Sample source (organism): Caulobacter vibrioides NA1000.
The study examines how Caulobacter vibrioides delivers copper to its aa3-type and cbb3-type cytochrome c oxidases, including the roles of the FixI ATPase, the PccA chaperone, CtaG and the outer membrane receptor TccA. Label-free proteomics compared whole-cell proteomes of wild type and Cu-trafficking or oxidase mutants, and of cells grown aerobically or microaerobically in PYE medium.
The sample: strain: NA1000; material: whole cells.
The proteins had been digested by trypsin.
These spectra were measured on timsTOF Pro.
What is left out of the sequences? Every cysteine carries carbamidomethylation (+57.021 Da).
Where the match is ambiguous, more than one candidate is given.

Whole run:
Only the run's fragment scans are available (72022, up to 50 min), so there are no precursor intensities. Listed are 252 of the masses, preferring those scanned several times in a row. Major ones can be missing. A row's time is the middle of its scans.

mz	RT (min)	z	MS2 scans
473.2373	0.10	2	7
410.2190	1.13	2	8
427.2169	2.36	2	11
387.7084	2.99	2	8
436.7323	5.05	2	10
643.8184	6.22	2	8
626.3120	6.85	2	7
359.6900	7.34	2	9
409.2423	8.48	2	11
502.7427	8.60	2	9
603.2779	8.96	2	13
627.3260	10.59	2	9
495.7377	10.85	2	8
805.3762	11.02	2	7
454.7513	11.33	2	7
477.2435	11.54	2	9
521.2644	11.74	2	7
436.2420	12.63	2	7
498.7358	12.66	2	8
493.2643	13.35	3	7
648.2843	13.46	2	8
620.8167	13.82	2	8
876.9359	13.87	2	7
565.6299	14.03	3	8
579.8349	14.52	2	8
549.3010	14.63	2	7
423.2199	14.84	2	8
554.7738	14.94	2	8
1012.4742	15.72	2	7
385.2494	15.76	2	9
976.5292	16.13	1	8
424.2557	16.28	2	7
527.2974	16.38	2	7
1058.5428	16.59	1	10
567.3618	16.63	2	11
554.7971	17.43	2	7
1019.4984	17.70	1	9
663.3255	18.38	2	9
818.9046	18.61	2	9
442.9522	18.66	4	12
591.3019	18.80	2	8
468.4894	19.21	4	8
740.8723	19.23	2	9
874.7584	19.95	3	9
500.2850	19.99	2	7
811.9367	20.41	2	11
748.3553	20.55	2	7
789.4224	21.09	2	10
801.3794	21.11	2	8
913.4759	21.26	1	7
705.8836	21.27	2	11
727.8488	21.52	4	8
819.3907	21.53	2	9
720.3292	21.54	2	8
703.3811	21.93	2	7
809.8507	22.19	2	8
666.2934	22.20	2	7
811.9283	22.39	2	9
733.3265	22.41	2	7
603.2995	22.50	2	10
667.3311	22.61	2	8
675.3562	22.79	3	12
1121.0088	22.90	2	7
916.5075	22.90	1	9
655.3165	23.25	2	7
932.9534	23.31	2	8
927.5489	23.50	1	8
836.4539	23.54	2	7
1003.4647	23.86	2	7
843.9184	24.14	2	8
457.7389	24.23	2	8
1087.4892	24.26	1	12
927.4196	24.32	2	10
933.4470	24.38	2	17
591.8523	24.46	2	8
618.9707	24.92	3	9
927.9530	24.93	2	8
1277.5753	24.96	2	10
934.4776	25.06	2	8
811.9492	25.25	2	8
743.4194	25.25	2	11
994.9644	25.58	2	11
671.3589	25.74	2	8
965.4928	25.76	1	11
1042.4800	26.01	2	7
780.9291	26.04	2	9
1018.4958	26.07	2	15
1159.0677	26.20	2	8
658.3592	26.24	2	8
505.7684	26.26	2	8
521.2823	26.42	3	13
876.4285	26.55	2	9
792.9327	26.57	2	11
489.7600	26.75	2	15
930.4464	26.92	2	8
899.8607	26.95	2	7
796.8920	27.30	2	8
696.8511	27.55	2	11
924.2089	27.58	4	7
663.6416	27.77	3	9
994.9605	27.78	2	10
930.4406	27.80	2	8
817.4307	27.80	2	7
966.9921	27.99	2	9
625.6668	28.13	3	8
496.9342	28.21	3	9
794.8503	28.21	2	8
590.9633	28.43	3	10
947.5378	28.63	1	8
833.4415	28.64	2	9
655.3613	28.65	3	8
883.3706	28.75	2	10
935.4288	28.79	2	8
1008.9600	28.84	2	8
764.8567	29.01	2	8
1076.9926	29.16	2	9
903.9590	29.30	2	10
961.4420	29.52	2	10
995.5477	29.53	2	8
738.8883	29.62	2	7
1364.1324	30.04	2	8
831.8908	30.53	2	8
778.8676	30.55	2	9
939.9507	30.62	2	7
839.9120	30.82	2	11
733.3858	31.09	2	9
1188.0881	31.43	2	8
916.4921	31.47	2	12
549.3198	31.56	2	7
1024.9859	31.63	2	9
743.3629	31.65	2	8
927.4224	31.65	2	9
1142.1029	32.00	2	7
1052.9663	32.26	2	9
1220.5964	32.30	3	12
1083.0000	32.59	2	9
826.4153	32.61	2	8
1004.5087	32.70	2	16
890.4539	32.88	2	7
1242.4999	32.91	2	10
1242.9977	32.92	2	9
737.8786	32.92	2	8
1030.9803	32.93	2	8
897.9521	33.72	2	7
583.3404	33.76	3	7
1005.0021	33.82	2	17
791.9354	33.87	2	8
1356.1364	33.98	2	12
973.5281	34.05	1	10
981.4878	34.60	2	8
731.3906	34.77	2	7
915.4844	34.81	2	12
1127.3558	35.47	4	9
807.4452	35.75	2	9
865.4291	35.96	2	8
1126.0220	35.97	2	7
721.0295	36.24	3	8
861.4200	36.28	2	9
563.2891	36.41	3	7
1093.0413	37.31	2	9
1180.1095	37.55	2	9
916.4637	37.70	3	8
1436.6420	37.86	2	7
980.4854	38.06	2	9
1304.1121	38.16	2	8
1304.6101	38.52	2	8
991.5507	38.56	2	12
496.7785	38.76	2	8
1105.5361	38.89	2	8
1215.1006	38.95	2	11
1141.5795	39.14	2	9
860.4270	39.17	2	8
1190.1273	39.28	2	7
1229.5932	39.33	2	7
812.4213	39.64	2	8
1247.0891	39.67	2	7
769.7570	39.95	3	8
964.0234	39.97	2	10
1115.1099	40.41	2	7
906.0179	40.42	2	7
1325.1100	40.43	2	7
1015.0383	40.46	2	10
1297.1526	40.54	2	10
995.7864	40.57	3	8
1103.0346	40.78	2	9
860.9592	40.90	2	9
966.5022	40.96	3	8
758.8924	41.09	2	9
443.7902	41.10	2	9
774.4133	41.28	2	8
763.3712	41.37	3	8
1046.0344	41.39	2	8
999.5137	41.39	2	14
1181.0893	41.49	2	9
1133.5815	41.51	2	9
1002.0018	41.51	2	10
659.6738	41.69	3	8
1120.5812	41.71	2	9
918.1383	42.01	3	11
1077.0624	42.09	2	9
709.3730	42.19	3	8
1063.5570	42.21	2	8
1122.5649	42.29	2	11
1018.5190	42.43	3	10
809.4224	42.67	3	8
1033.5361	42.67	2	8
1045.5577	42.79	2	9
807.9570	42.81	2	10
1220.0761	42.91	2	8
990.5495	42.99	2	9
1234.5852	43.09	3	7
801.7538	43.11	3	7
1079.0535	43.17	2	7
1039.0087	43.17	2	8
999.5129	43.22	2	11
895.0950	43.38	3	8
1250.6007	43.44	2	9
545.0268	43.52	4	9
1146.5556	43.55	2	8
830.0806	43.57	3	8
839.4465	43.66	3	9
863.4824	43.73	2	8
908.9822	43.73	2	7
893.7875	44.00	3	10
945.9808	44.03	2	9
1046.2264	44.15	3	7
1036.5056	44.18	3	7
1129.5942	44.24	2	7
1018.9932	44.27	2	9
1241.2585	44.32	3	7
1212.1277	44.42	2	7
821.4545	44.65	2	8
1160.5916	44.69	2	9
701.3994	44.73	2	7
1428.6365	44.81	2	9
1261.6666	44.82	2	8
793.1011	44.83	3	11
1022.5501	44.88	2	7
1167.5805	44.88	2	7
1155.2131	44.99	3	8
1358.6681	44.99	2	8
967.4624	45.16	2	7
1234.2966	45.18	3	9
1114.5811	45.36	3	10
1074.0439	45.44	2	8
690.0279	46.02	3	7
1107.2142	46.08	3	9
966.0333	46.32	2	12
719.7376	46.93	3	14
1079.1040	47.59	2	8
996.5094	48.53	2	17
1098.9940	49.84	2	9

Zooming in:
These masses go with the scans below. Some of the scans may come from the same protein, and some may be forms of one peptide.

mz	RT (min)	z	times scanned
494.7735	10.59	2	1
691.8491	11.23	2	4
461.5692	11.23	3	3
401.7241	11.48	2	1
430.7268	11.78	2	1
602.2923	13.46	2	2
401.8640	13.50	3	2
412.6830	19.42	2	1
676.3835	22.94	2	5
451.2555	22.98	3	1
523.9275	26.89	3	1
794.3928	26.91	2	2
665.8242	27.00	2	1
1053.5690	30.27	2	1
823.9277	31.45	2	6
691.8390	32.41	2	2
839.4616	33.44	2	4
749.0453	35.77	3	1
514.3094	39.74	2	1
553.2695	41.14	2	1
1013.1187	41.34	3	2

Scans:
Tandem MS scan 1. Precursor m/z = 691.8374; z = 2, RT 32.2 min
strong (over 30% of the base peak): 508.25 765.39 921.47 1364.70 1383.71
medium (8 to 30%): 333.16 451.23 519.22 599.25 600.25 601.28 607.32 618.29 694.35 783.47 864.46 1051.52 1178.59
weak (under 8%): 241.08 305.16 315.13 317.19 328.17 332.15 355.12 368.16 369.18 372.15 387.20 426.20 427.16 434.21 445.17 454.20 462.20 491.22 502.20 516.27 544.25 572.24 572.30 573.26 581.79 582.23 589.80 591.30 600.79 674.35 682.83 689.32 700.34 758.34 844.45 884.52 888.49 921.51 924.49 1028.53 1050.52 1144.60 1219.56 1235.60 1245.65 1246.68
Peak assignments: 451.23 y3, 508.25 y4, 607.32 y5, 694.35 y6, 765.39 y7, 864.46 y8, 921.47 y9, 1050.52 y10, 1178.59 y11, 589.80 y11^2+, 1235.60 y12, 333.16 b3, 462.20 b4, 519.22 b5, 618.29 b6, 689.32 b7, 434.21 y3-NH3, 491.22 y4-NH3, 445.17 b4-NH3, 502.20 b5-NH3, 758.34 b8-H2O, 305.16 a3, 682.83 precursor-H2O^2+, 372.15 int(GQEG)
Possible identities:
- FGQEGVASVGFER: very high, 99%
Protein: DUF2975 domain-containing protein (CCNA_03380, A0A0H3CBG0)
Another precursor seems to contribute: HTEMTPEGVLLR/2 at m/z 691.86, with 368.16 b3, 783.47 y7, 884.52 y8, 1144.60 y10, 1245.65 y11

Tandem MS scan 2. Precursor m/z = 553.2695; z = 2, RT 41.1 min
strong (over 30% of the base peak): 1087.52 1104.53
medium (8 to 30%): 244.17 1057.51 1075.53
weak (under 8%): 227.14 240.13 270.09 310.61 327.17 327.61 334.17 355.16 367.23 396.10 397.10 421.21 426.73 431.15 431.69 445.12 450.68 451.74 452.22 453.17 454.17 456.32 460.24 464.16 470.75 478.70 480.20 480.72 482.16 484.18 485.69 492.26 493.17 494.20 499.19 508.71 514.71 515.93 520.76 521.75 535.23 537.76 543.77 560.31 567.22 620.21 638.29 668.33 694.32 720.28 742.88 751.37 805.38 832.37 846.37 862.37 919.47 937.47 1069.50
Peak assignments: no assignments
Possible identities: not identified

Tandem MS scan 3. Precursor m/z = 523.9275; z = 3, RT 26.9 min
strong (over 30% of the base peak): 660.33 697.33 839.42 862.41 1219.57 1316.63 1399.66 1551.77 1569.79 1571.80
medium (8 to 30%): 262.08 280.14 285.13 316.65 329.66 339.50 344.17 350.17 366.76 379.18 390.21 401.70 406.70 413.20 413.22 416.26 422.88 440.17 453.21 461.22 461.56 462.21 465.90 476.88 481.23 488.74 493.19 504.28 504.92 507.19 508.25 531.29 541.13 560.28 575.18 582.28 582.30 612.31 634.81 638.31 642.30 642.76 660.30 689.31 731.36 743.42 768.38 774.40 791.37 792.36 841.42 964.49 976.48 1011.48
Peak assignments: 413.22 y3, 560.28 y4, 697.33 y5, 768.38 y6, 839.42 y7, 976.48 y8, 488.74 y8^2+, 1219.57 y10, 1316.63 y11, 1399.66 y12, 504.92 y13^3+, 731.36 b7, 401.70 b8^2+, 390.21 b5-H2O
Possible identities:
- GLT[-18.0106]PGWHAAHFHEK: high, 85%
Protein: Superoxide dismutase [Cu-Zn] (sodC, P20379)

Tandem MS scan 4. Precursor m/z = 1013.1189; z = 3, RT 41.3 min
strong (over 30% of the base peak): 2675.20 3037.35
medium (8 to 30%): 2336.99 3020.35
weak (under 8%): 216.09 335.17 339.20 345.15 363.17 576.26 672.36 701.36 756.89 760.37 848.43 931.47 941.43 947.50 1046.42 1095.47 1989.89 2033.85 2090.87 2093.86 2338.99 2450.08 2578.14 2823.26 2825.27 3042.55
Peak assignments: 576.26 y5, 760.37 y7, 2033.85 y18, 2090.87 y19, 1095.47 y20^2+, 2336.99 y21, 2450.08 y22, 2578.14 y23, 2675.20 y24, 941.43 y25^3+, 216.09 b2, 363.17 b3, 701.36 b6, 848.43 b7, 947.50 b8, 345.15 b3-H2O, 335.17 a3, 3037.35 precursor, 339.20 int(PQI)
Possible identities:
- NTFPQIFVGEQHIGGCDDMMALEDQGK: high, 90%
Protein: Glutaredoxin (CCNA_00872, A0A0H3C4T7)

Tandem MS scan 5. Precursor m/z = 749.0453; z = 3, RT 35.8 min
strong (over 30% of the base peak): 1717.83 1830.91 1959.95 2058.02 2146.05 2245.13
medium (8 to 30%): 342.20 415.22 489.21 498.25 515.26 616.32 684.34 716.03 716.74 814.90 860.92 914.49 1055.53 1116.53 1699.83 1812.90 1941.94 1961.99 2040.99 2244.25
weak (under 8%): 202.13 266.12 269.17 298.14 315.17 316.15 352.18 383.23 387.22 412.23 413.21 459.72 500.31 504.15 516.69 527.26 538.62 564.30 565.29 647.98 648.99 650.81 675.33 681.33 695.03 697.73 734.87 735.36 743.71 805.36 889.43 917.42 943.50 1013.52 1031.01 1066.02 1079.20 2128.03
Peak assignments: 616.32 y5, 914.49 y8, 515.26 y9^2+, 1116.53 y10, 1717.83 y15, 1830.91 y16, 1959.95 y17, 2146.05 y19, 716.03 y19^3+, 415.22 b4, 315.17 y3-NH3, 675.33 y12-NH3^2+, 1699.83 y15-H2O, 1812.90 y16-H2O, 1941.94 y17-H2O, 2040.99 y18-H2O, 2128.03 y19-H2O, 387.22 a4, 2245.13 precursor, 266.12 int(HQ), 298.14 int(SVE-H2O), 316.15 int(SVE), 489.21 int(SYTH)
Possible identities:
- VSVELSYTHLSN[+0.9840]GQIFHQGK: low, 45%
Protein: Lipid A 3-O-deacylase PagL (CCNA_03202, A0A0H3CBQ1), if the peptide is right

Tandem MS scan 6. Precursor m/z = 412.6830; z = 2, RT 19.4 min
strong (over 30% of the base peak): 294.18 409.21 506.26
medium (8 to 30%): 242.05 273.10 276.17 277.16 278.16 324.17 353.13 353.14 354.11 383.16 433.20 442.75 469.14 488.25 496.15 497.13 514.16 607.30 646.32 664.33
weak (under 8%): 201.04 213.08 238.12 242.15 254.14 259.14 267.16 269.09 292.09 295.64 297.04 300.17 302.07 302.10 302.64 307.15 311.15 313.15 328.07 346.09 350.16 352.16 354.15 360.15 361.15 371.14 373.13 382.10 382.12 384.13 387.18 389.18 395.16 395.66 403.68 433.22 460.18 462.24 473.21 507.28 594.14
Peak assignments: 294.18 y2, 409.21 y3, 506.26 y4, 607.30 y5, 664.33 y6, 276.17 y2-H2O, 277.16 y2-NH3, 488.25 y4-H2O, 295.64 y5-NH3^2+, 646.32 y6-H2O, 403.68 precursor-H2O^2+, 213.08 int(PD), 360.15 int(PDF)
Possible identities:
- CGTPDFK: very high, 99%
Protein: Superoxide dismutase [Cu-Zn] (sodC, P20379)

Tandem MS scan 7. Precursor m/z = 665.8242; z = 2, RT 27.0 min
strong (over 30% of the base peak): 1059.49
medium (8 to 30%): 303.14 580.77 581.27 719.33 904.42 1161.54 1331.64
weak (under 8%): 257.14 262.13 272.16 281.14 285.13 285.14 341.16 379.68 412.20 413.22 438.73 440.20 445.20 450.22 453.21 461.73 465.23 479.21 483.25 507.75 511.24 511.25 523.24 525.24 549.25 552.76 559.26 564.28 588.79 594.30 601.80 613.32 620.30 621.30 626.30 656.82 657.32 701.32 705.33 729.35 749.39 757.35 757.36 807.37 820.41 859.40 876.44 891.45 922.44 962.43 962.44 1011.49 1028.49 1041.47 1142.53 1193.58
Peak assignments: 303.14 y2, 440.20 y3, 511.24 y4, 719.33 y6, 453.21 y7^2+, 962.43 y8, 1059.49 y9, 580.77 y10^2+, 272.16 b3, 820.41 b8, 891.45 b9, 1028.49 b10, 285.14 y2-H2O, 1142.53 y10-H2O, 594.30 b6-H2O, 656.82 precursor-H2O^2+, 657.32 precursor-NH3^2+, 341.16 int(PGW), 549.25 int(PGWHA)
Possible identities:
- GLTPGWHAAHFH: very high, 99%
Protein: Superoxide dismutase [Cu-Zn] (sodC, P20379)

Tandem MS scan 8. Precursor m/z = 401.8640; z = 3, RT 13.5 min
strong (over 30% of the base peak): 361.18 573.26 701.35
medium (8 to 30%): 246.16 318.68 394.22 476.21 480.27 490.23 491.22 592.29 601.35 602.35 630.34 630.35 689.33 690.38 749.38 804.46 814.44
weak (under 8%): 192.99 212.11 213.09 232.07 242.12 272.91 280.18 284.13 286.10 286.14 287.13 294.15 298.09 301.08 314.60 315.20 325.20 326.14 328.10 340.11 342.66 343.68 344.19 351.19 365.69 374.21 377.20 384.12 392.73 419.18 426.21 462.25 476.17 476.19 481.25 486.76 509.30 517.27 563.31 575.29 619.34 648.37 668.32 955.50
Peak assignments: 361.18 y3, 476.21 y4, 573.26 y5, 287.13 y5^2+, 701.35 y6, 814.44 y7, 486.76 y9^2+, 232.07 b2, 342.66 y6-NH3^2+, 955.50 y9-NH3
Possible identities:
- ACSAIKPDGER: very high, 99%
Protein: Uncharacterized protein (CCNA_02913, A0A0H3CDE9)

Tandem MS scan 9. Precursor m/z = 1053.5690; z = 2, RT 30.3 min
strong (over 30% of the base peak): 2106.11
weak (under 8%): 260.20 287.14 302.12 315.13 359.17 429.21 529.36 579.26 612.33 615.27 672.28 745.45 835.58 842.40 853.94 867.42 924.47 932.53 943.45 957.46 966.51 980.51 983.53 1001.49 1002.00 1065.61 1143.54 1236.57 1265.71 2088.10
Peak assignments: 260.20 y2, 529.36 y5, 429.21 b5, 615.27 b7, 672.28 b8, 842.40 b10, 943.45 b11, 867.42 b19^2+, 980.51 b21^2+, 2106.11 precursor
Possible identities:
- AGDGKDAGAVTVTEAPHGVLLK: high, 90%
Protein: Superoxide dismutase [Cu-Zn] (sodC, P20379)

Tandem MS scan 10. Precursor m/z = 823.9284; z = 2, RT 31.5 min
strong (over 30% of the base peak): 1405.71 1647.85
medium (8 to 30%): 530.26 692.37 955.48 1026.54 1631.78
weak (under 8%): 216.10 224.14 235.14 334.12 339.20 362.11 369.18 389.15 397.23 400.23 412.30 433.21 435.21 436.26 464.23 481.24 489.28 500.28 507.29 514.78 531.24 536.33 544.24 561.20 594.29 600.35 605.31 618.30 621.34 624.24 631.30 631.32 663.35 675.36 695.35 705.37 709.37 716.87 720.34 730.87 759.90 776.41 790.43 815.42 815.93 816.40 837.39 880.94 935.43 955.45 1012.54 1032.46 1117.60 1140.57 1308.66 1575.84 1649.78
Peak assignments: 433.21 y3, 530.26 y4, 631.30 y5, 955.48 y8, 1026.54 y9, 1140.57 y10, 1308.66 y12, 1405.71 y13, 759.90 y14^2+, 1575.84 y15, 339.20 b4, 436.26 b5, 507.29 b6, 621.34 b7, 692.37 b8, 1117.60 b12, 224.14 b3-H2O, 489.28 b6-H2O, 675.36 b8-NH3, 815.42 precursor-NH3^2+, 815.93 precursor-NH3^2+ isotope
Possible identities:
- AGLPPANAPNLTPEER: very high, 99%
Protein: Lipid A 3-O-deacylase PagL (CCNA_03202, A0A0H3CBQ1)

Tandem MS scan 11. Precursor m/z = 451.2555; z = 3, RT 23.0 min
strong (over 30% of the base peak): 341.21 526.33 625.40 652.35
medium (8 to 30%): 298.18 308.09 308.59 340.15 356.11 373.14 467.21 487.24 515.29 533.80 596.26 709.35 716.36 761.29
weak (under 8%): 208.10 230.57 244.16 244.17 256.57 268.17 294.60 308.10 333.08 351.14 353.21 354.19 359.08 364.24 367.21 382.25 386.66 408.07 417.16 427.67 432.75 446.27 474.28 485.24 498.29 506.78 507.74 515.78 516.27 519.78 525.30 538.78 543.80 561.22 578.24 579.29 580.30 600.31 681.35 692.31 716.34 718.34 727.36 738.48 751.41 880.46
Peak assignments: 244.17 y2, 341.21 y3, 526.33 y5, 625.40 y6, 738.48 y7, 498.29 y9^2+, 485.24 b4, 727.36 b6, 340.15 b3-NH3, 467.21 b4-H2O, 596.26 b5-H2O, 709.35 b6-H2O, 373.14 int(DQE)
Possible identities:
- QIDQEIVGKPPK: very high, 99%
Protein: Uncharacterized protein (CCNA_02913, A0A0H3CDE9)

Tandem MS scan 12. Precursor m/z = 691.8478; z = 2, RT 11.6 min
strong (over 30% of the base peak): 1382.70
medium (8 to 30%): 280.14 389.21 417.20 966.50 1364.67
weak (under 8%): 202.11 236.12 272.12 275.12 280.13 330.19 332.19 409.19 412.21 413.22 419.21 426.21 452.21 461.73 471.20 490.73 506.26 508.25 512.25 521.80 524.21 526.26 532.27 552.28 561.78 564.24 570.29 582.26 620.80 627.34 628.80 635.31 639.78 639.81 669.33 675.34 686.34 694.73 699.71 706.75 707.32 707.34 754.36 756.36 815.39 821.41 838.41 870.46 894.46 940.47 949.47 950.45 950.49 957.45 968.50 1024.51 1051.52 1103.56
Peak assignments: 332.19 y3, 532.27 y5, 669.33 y6, 756.36 y7, 966.50 y9, 1103.56 y10, 552.28 y10^2+, 620.80 y11^2+, 280.14 b3, 417.20 b4, 627.34 b6, 426.21 b8^2+, 461.73 b9^2+, 1051.52 b10, 526.26 b10^2+, 561.78 b11^2+, 949.47 y9-NH3, 389.21 a4, 1382.70 precursor, 272.12 int(AEA), 635.31 int(PISHAE)
Possible identities:
- AAHHPISHAEANK: very high, 99%
Protein: Thioredoxin reductase (CCNA_02964, A0A0H3CAF0)

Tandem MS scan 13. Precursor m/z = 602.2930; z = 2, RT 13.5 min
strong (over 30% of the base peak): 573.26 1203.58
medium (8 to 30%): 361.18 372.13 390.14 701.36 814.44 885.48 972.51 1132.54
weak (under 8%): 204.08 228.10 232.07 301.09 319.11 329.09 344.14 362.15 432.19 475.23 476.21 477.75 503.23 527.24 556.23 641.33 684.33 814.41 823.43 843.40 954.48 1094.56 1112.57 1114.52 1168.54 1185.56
The same neutral mass as scan 8, in a different charge state and at about the same time. Shared peaks include that scan's b2, y3, y4, y5, y6 and y7.
Peak assignments: 361.18 y3, 476.21 y4, 573.26 y5, 701.36 y6, 814.44 y7, 885.48 y8, 972.51 y9, 1132.54 y10, 232.07 b2, 319.11 b3, 390.14 b4, 503.23 b5, 843.40 b8, 556.23 y5-NH3, 684.33 y6-NH3, 477.75 y9-H2O^2+, 301.09 b3-H2O, 372.13 b4-H2O, 204.08 a2, 362.15 a4, 475.23 a5, 1203.58 precursor, 432.19 int(CSAI)
Possible identities:
- ACSAIKPDGER: very high, 99%
Protein: Uncharacterized protein (CCNA_02913, A0A0H3CDE9)

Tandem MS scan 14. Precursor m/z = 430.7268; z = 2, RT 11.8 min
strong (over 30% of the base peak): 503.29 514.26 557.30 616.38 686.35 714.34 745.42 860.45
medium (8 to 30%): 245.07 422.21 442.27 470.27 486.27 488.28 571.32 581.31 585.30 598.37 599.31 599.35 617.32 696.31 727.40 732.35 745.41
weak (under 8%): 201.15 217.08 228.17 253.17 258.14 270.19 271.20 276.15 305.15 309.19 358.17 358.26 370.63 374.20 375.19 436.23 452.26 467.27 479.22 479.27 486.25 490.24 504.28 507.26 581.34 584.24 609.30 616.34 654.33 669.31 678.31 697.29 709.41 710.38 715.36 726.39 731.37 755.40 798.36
Peak assignments: 276.15 y2, 503.29 y4, 616.38 y5, 745.42 y6, 245.07 b2, 514.26 b4, 585.30 b5, 714.34 b6, 258.14 y2-H2O, 486.27 y4-NH3, 598.37 y5-H2O, 599.35 y5-NH3, 727.40 y6-H2O, 217.08 a2, 557.30 a5, 686.35 a6, 422.21 precursor-NH3^2+, 860.45 precursor, 270.19 int(LR), 470.27 int(ELRA)
Possible identities:
- DELRAEK: very high, 99%
Protein: Thioredoxin reductase (CCNA_02964, A0A0H3CAF0)

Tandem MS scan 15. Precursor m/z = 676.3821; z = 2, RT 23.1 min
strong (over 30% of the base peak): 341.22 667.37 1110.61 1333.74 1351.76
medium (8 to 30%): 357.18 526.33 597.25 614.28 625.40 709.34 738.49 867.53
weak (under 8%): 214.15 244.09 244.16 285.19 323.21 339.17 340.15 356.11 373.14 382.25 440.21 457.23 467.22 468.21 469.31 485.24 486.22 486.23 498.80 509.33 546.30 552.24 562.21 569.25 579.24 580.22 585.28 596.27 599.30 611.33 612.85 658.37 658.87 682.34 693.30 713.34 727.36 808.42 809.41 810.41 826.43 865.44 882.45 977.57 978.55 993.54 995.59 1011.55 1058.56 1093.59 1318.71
Same neutral mass as scan 11, in a different charge state and at about the same time. Recurring here: that scan's b4, b6, y2, y3, y5, y6 and y7.
Peak assignments: 244.16 y2, 341.22 y3, 469.31 y4, 526.33 y5, 625.40 y6, 738.49 y7, 867.53 y8, 995.59 y9, 1110.61 y10, 357.18 b3, 485.24 b4, 614.28 b5, 727.36 b6, 826.43 b7, 1011.55 b9, 323.21 y3-H2O, 1093.59 y10-NH3, 339.17 b3-H2O, 340.15 b3-NH3, 467.22 b4-H2O, 468.21 b4-NH3, 596.27 b5-H2O, 597.25 b5-NH3, 808.42 b7-H2O, 809.41 b7-NH3, 865.44 b8-H2O, 993.54 b9-H2O, 214.15 a2, 667.37 precursor-H2O^2+, 1351.76 precursor, 373.14 int(DQE), 382.25 int(VGKP), 486.22 int(IDQE)
Possible identities:
- QIDQEIVGKPPK: very high, 99%
Protein: Uncharacterized protein (CCNA_02913, A0A0H3CDE9)

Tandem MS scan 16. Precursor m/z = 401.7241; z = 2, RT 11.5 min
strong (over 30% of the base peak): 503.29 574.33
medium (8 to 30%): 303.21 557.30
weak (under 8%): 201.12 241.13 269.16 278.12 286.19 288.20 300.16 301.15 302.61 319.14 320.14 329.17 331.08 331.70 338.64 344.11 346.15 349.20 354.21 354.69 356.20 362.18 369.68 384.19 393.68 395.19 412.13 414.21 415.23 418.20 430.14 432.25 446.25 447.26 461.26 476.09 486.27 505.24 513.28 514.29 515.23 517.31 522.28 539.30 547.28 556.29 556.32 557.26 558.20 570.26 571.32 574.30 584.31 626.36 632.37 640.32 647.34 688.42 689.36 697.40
Peak assignments: 303.21 y2, 503.29 y4, 574.33 y5, 300.16 b3, 286.19 y2-NH3, 415.23 y3-NH3, 486.27 y4-NH3, 556.32 y5-H2O, 557.30 y5-NH3, 201.12 a2
Possible identities:
- DLAAEKR: high, 90%
Protein: Cystine transport ATP-binding protein (CCNA_01506, A0A0H3C7I6)

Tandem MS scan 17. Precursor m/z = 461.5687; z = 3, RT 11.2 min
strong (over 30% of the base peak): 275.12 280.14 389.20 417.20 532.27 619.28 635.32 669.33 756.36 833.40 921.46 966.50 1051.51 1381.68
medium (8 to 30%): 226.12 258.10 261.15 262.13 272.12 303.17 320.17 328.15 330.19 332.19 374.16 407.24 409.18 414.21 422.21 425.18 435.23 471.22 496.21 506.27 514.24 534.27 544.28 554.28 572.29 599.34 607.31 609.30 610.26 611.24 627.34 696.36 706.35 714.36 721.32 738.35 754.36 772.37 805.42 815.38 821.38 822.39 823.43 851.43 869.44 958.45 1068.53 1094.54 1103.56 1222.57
The same neutral mass as scan 12, in a different charge state and at about the same time. The peaks in common include scan 12's b6, b10, y3, y5, y6, y7, y9 and y10.
Peak assignments: 261.15 y2, 332.19 y3, 532.27 y5, 669.33 y6, 756.36 y7, 869.44 y8, 435.23 y8^2+, 966.50 y9, 1103.56 y10, 414.21 y11^3+, 280.14 b3, 417.20 b4, 514.24 b5, 627.34 b6, 714.36 b7, 851.43 b8, 1051.51 b10, 738.35 y7-H2O, 262.13 b3-H2O, 696.36 b7-H2O, 389.20 a4, 599.34 a6, 823.43 a8, 272.12 int(AEA), 275.12 int(HH), 425.18 int(SHAE), 506.27 int(PISHA), 635.32 int(PISHAE)
Possible identities:
- AAHHPISHAEANK: very high, 99%
Protein: Thioredoxin reductase (CCNA_02964, A0A0H3CAF0)

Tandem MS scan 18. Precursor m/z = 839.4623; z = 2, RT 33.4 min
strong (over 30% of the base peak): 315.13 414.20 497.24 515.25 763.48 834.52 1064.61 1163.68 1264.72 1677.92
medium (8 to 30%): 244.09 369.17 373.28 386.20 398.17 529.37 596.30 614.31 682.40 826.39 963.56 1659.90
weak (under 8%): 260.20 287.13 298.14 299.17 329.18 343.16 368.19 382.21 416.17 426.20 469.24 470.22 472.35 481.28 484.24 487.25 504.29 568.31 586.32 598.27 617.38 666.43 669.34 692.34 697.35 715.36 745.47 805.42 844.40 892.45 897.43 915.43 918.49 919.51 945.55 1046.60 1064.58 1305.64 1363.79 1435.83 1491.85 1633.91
Relative to scan 9, the neutral mass is about 428.21 Da lighter. Recurring here: that scan's y2 and y5. Shifted by that mass: that scan's b11 to 515.25 (b6 here).
Peak assignments: 260.20 y2, 373.28 y3, 472.35 y4, 529.37 y5, 666.43 y6, 763.48 y7, 834.52 y8, 963.56 y9, 1064.61 y10, 1163.68 y11, 1264.72 y12, 1363.79 y13, 682.40 y13^2+, 1491.85 y15, 244.09 b3, 315.13 b4, 414.20 b5, 515.25 b6, 614.31 b7, 715.36 b8, 844.40 b9, 915.43 b10, 1305.64 b14, 945.55 y9-H2O, 1046.60 y10-H2O, 497.24 b6-H2O, 596.30 b7-H2O, 697.35 b8-H2O, 826.39 b9-H2O, 897.43 b10-H2O, 287.13 a4, 386.20 a5, 487.25 a6, 586.32 a7, 1677.92 precursor, 298.14 int(EAP), 299.17 int(AGAV), 329.18 int(GAVT), 504.29 int(PHGVL), 617.38 int(PHGVLL)
Possible identities:
- DAGAVTVTEAPHGVLLK: very high, 99%
Protein: Superoxide dismutase [Cu-Zn] (sodC, P20379)

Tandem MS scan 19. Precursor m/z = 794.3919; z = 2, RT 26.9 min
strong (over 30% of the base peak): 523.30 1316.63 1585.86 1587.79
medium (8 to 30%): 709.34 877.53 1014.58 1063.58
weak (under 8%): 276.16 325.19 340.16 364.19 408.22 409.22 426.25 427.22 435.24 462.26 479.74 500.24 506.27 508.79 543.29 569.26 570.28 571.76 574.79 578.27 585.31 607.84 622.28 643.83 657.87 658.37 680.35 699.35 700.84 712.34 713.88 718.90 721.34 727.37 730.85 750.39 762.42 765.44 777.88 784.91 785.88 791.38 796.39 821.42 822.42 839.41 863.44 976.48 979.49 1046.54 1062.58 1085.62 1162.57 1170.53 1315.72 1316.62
Against scan 3, the neutral mass is about 18.01 Da heavier. Recurring here: scan 3's y7, y8 and y11.
Peak assignments: 276.16 y2, 839.41 y7, 976.48 y8, 1162.57 y9, 1316.63 y11, 709.34 y12^2+, 721.34 b13^2+, 821.42 y7-H2O, 479.74 y8-H2O^2+, 700.84 y12-NH3^2+, 408.22 b5-H2O, 712.34 b13-H2O^2+, 785.88 precursor-NH3^2+, 1587.79 precursor
Possible identities:
- GLTPGWHAAHFHEK: very high, 99%
Protein: Superoxide dismutase [Cu-Zn] (sodC, P20379)
Another precursor seems to contribute: AAQTQAHIQIPPGPR/2 at m/z 792.93, with 426.25 y4, 500.24 b5, 523.30 y5, 877.53 y8, 1062.58 b10, 1085.62 y10

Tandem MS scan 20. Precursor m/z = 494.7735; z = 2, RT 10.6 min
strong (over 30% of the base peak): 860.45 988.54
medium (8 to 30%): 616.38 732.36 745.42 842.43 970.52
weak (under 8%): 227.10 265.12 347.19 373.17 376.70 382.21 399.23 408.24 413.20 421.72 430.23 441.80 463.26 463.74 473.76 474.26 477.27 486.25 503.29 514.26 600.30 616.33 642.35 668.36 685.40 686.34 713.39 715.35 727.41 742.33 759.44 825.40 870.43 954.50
Against scan 14, the neutral mass is about 128.09 Da heavier. Shared peaks include that scan's y4, y5 and y6. Moved by the same mass: scan 14's b2 to 373.17 (b3 here), b4 to 642.35 (b5 here), b5 to 713.39 (b6 here), b6 to 842.43 (b7 here).
Peak assignments: 347.19 y3, 503.29 y4, 616.38 y5, 745.42 y6, 860.45 y7, 373.17 b3, 486.25 b4, 642.35 b5, 713.39 b6, 842.43 b7, 421.72 b7^2+, 727.41 y6-H2O, 227.10 b2-NH3, 825.40 b7-NH3, 413.20 b7-NH3^2+, 685.40 a6, 988.54 precursor, 514.26 int(DELR)
Possible identities:
- KDELRAEK: very high, 99%
Protein: Thioredoxin reductase (CCNA_02964, A0A0H3CAF0)

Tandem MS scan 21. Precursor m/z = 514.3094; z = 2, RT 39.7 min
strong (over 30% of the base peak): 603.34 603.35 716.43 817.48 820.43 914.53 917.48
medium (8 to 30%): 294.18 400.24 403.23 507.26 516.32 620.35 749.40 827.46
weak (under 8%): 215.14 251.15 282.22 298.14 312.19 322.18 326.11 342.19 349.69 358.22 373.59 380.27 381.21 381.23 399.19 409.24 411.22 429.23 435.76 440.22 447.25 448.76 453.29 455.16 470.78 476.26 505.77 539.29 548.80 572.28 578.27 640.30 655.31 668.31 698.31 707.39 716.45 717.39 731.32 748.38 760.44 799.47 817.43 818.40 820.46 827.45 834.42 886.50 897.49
Peak assignments: 403.23 y3, 516.32 y4, 603.34 y5, 716.43 y6, 817.48 y7, 409.24 y7^2+, 914.53 y8, 312.19 b3, 799.47 y7-H2O, 400.24 y7-H2O^2+, 448.76 y8-H2O^2+, 294.18 b3-H2O, 215.14 int(TL)
Possible identities:
- LPTLSILDR: very high, 99%
Protein: Uncharacterized protein (CCNA_02913, A0A0H3CDE9)

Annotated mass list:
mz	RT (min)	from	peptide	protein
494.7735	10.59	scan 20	KDELRAEK	Thioredoxin reductase (A0A0H3CAF0)
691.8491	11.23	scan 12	AAHHPISHAEANK	Thioredoxin reductase (A0A0H3CAF0)
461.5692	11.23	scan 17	AAHHPISHAEANK	Thioredoxin reductase (A0A0H3CAF0)
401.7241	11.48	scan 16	DLAAEKR	Cystine transport ATP-binding protein (A0A0H3C7I6)
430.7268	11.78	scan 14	DELRAEK	Thioredoxin reductase (A0A0H3CAF0)
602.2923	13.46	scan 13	ACSAIKPDGER	Uncharacterized protein (A0A0H3CDE9)
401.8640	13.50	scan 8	ACSAIKPDGER	Uncharacterized protein (A0A0H3CDE9)
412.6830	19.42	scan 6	CGTPDFK	sodC
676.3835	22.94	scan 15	QIDQEIVGKPPK	Uncharacterized protein (A0A0H3CDE9)
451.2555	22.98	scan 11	QIDQEIVGKPPK	Uncharacterized protein (A0A0H3CDE9)
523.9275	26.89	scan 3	GLT[-18.0106]PGWHAAHFHEK	sodC
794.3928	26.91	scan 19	GLTPGWHAAHFHEK	sodC
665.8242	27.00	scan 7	GLTPGWHAAHFH	sodC
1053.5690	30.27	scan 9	AGDGKDAGAVTVTEAPHGVLLK	sodC
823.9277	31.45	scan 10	AGLPPANAPNLTPEER	Lipid A 3-O-deacylase PagL (A0A0H3CBQ1)
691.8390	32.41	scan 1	FGQEGVASVGFER	DUF2975 domain-containing protein (A0A0H3CBG0)
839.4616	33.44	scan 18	DAGAVTVTEAPHGVLLK	sodC
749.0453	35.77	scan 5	VSVELSYTHLSN[+0.9840]GQIFHQGK (only a guess)	Lipid A 3-O-deacylase PagL (A0A0H3CBQ1), if the peptide is right
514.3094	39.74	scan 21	LPTLSILDR	Uncharacterized protein (A0A0H3CDE9)
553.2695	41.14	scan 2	no label	-
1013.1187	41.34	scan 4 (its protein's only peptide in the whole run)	NTFPQIFVGEQHIGGCDDMMALEDQGK	Glutaredoxin (A0A0H3C4T7) (rests on one peptide)

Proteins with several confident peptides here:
- Scans 3, 6, 7, 9, 18 and 19: 5 peptides of Superoxide dismutase [Cu-Zn] (sodC, P20379). These scans cover residues 33-54, 59-72 and 75-81 of its 174 residues.
- Scans 8, 11, 13, 15 and 21: 3 peptides of Uncharacterized protein (CCNA_02913, A0A0H3CDE9). These scans cover residues 43-53, 93-101 and 138-149 of its 185 residues.
- Scans 12, 14, 17 and 20: 3 peptides of Thioredoxin reductase (CCNA_02964, A0A0H3CAF0). These scans cover residues 181-188 and 319-331 of its 335 residues.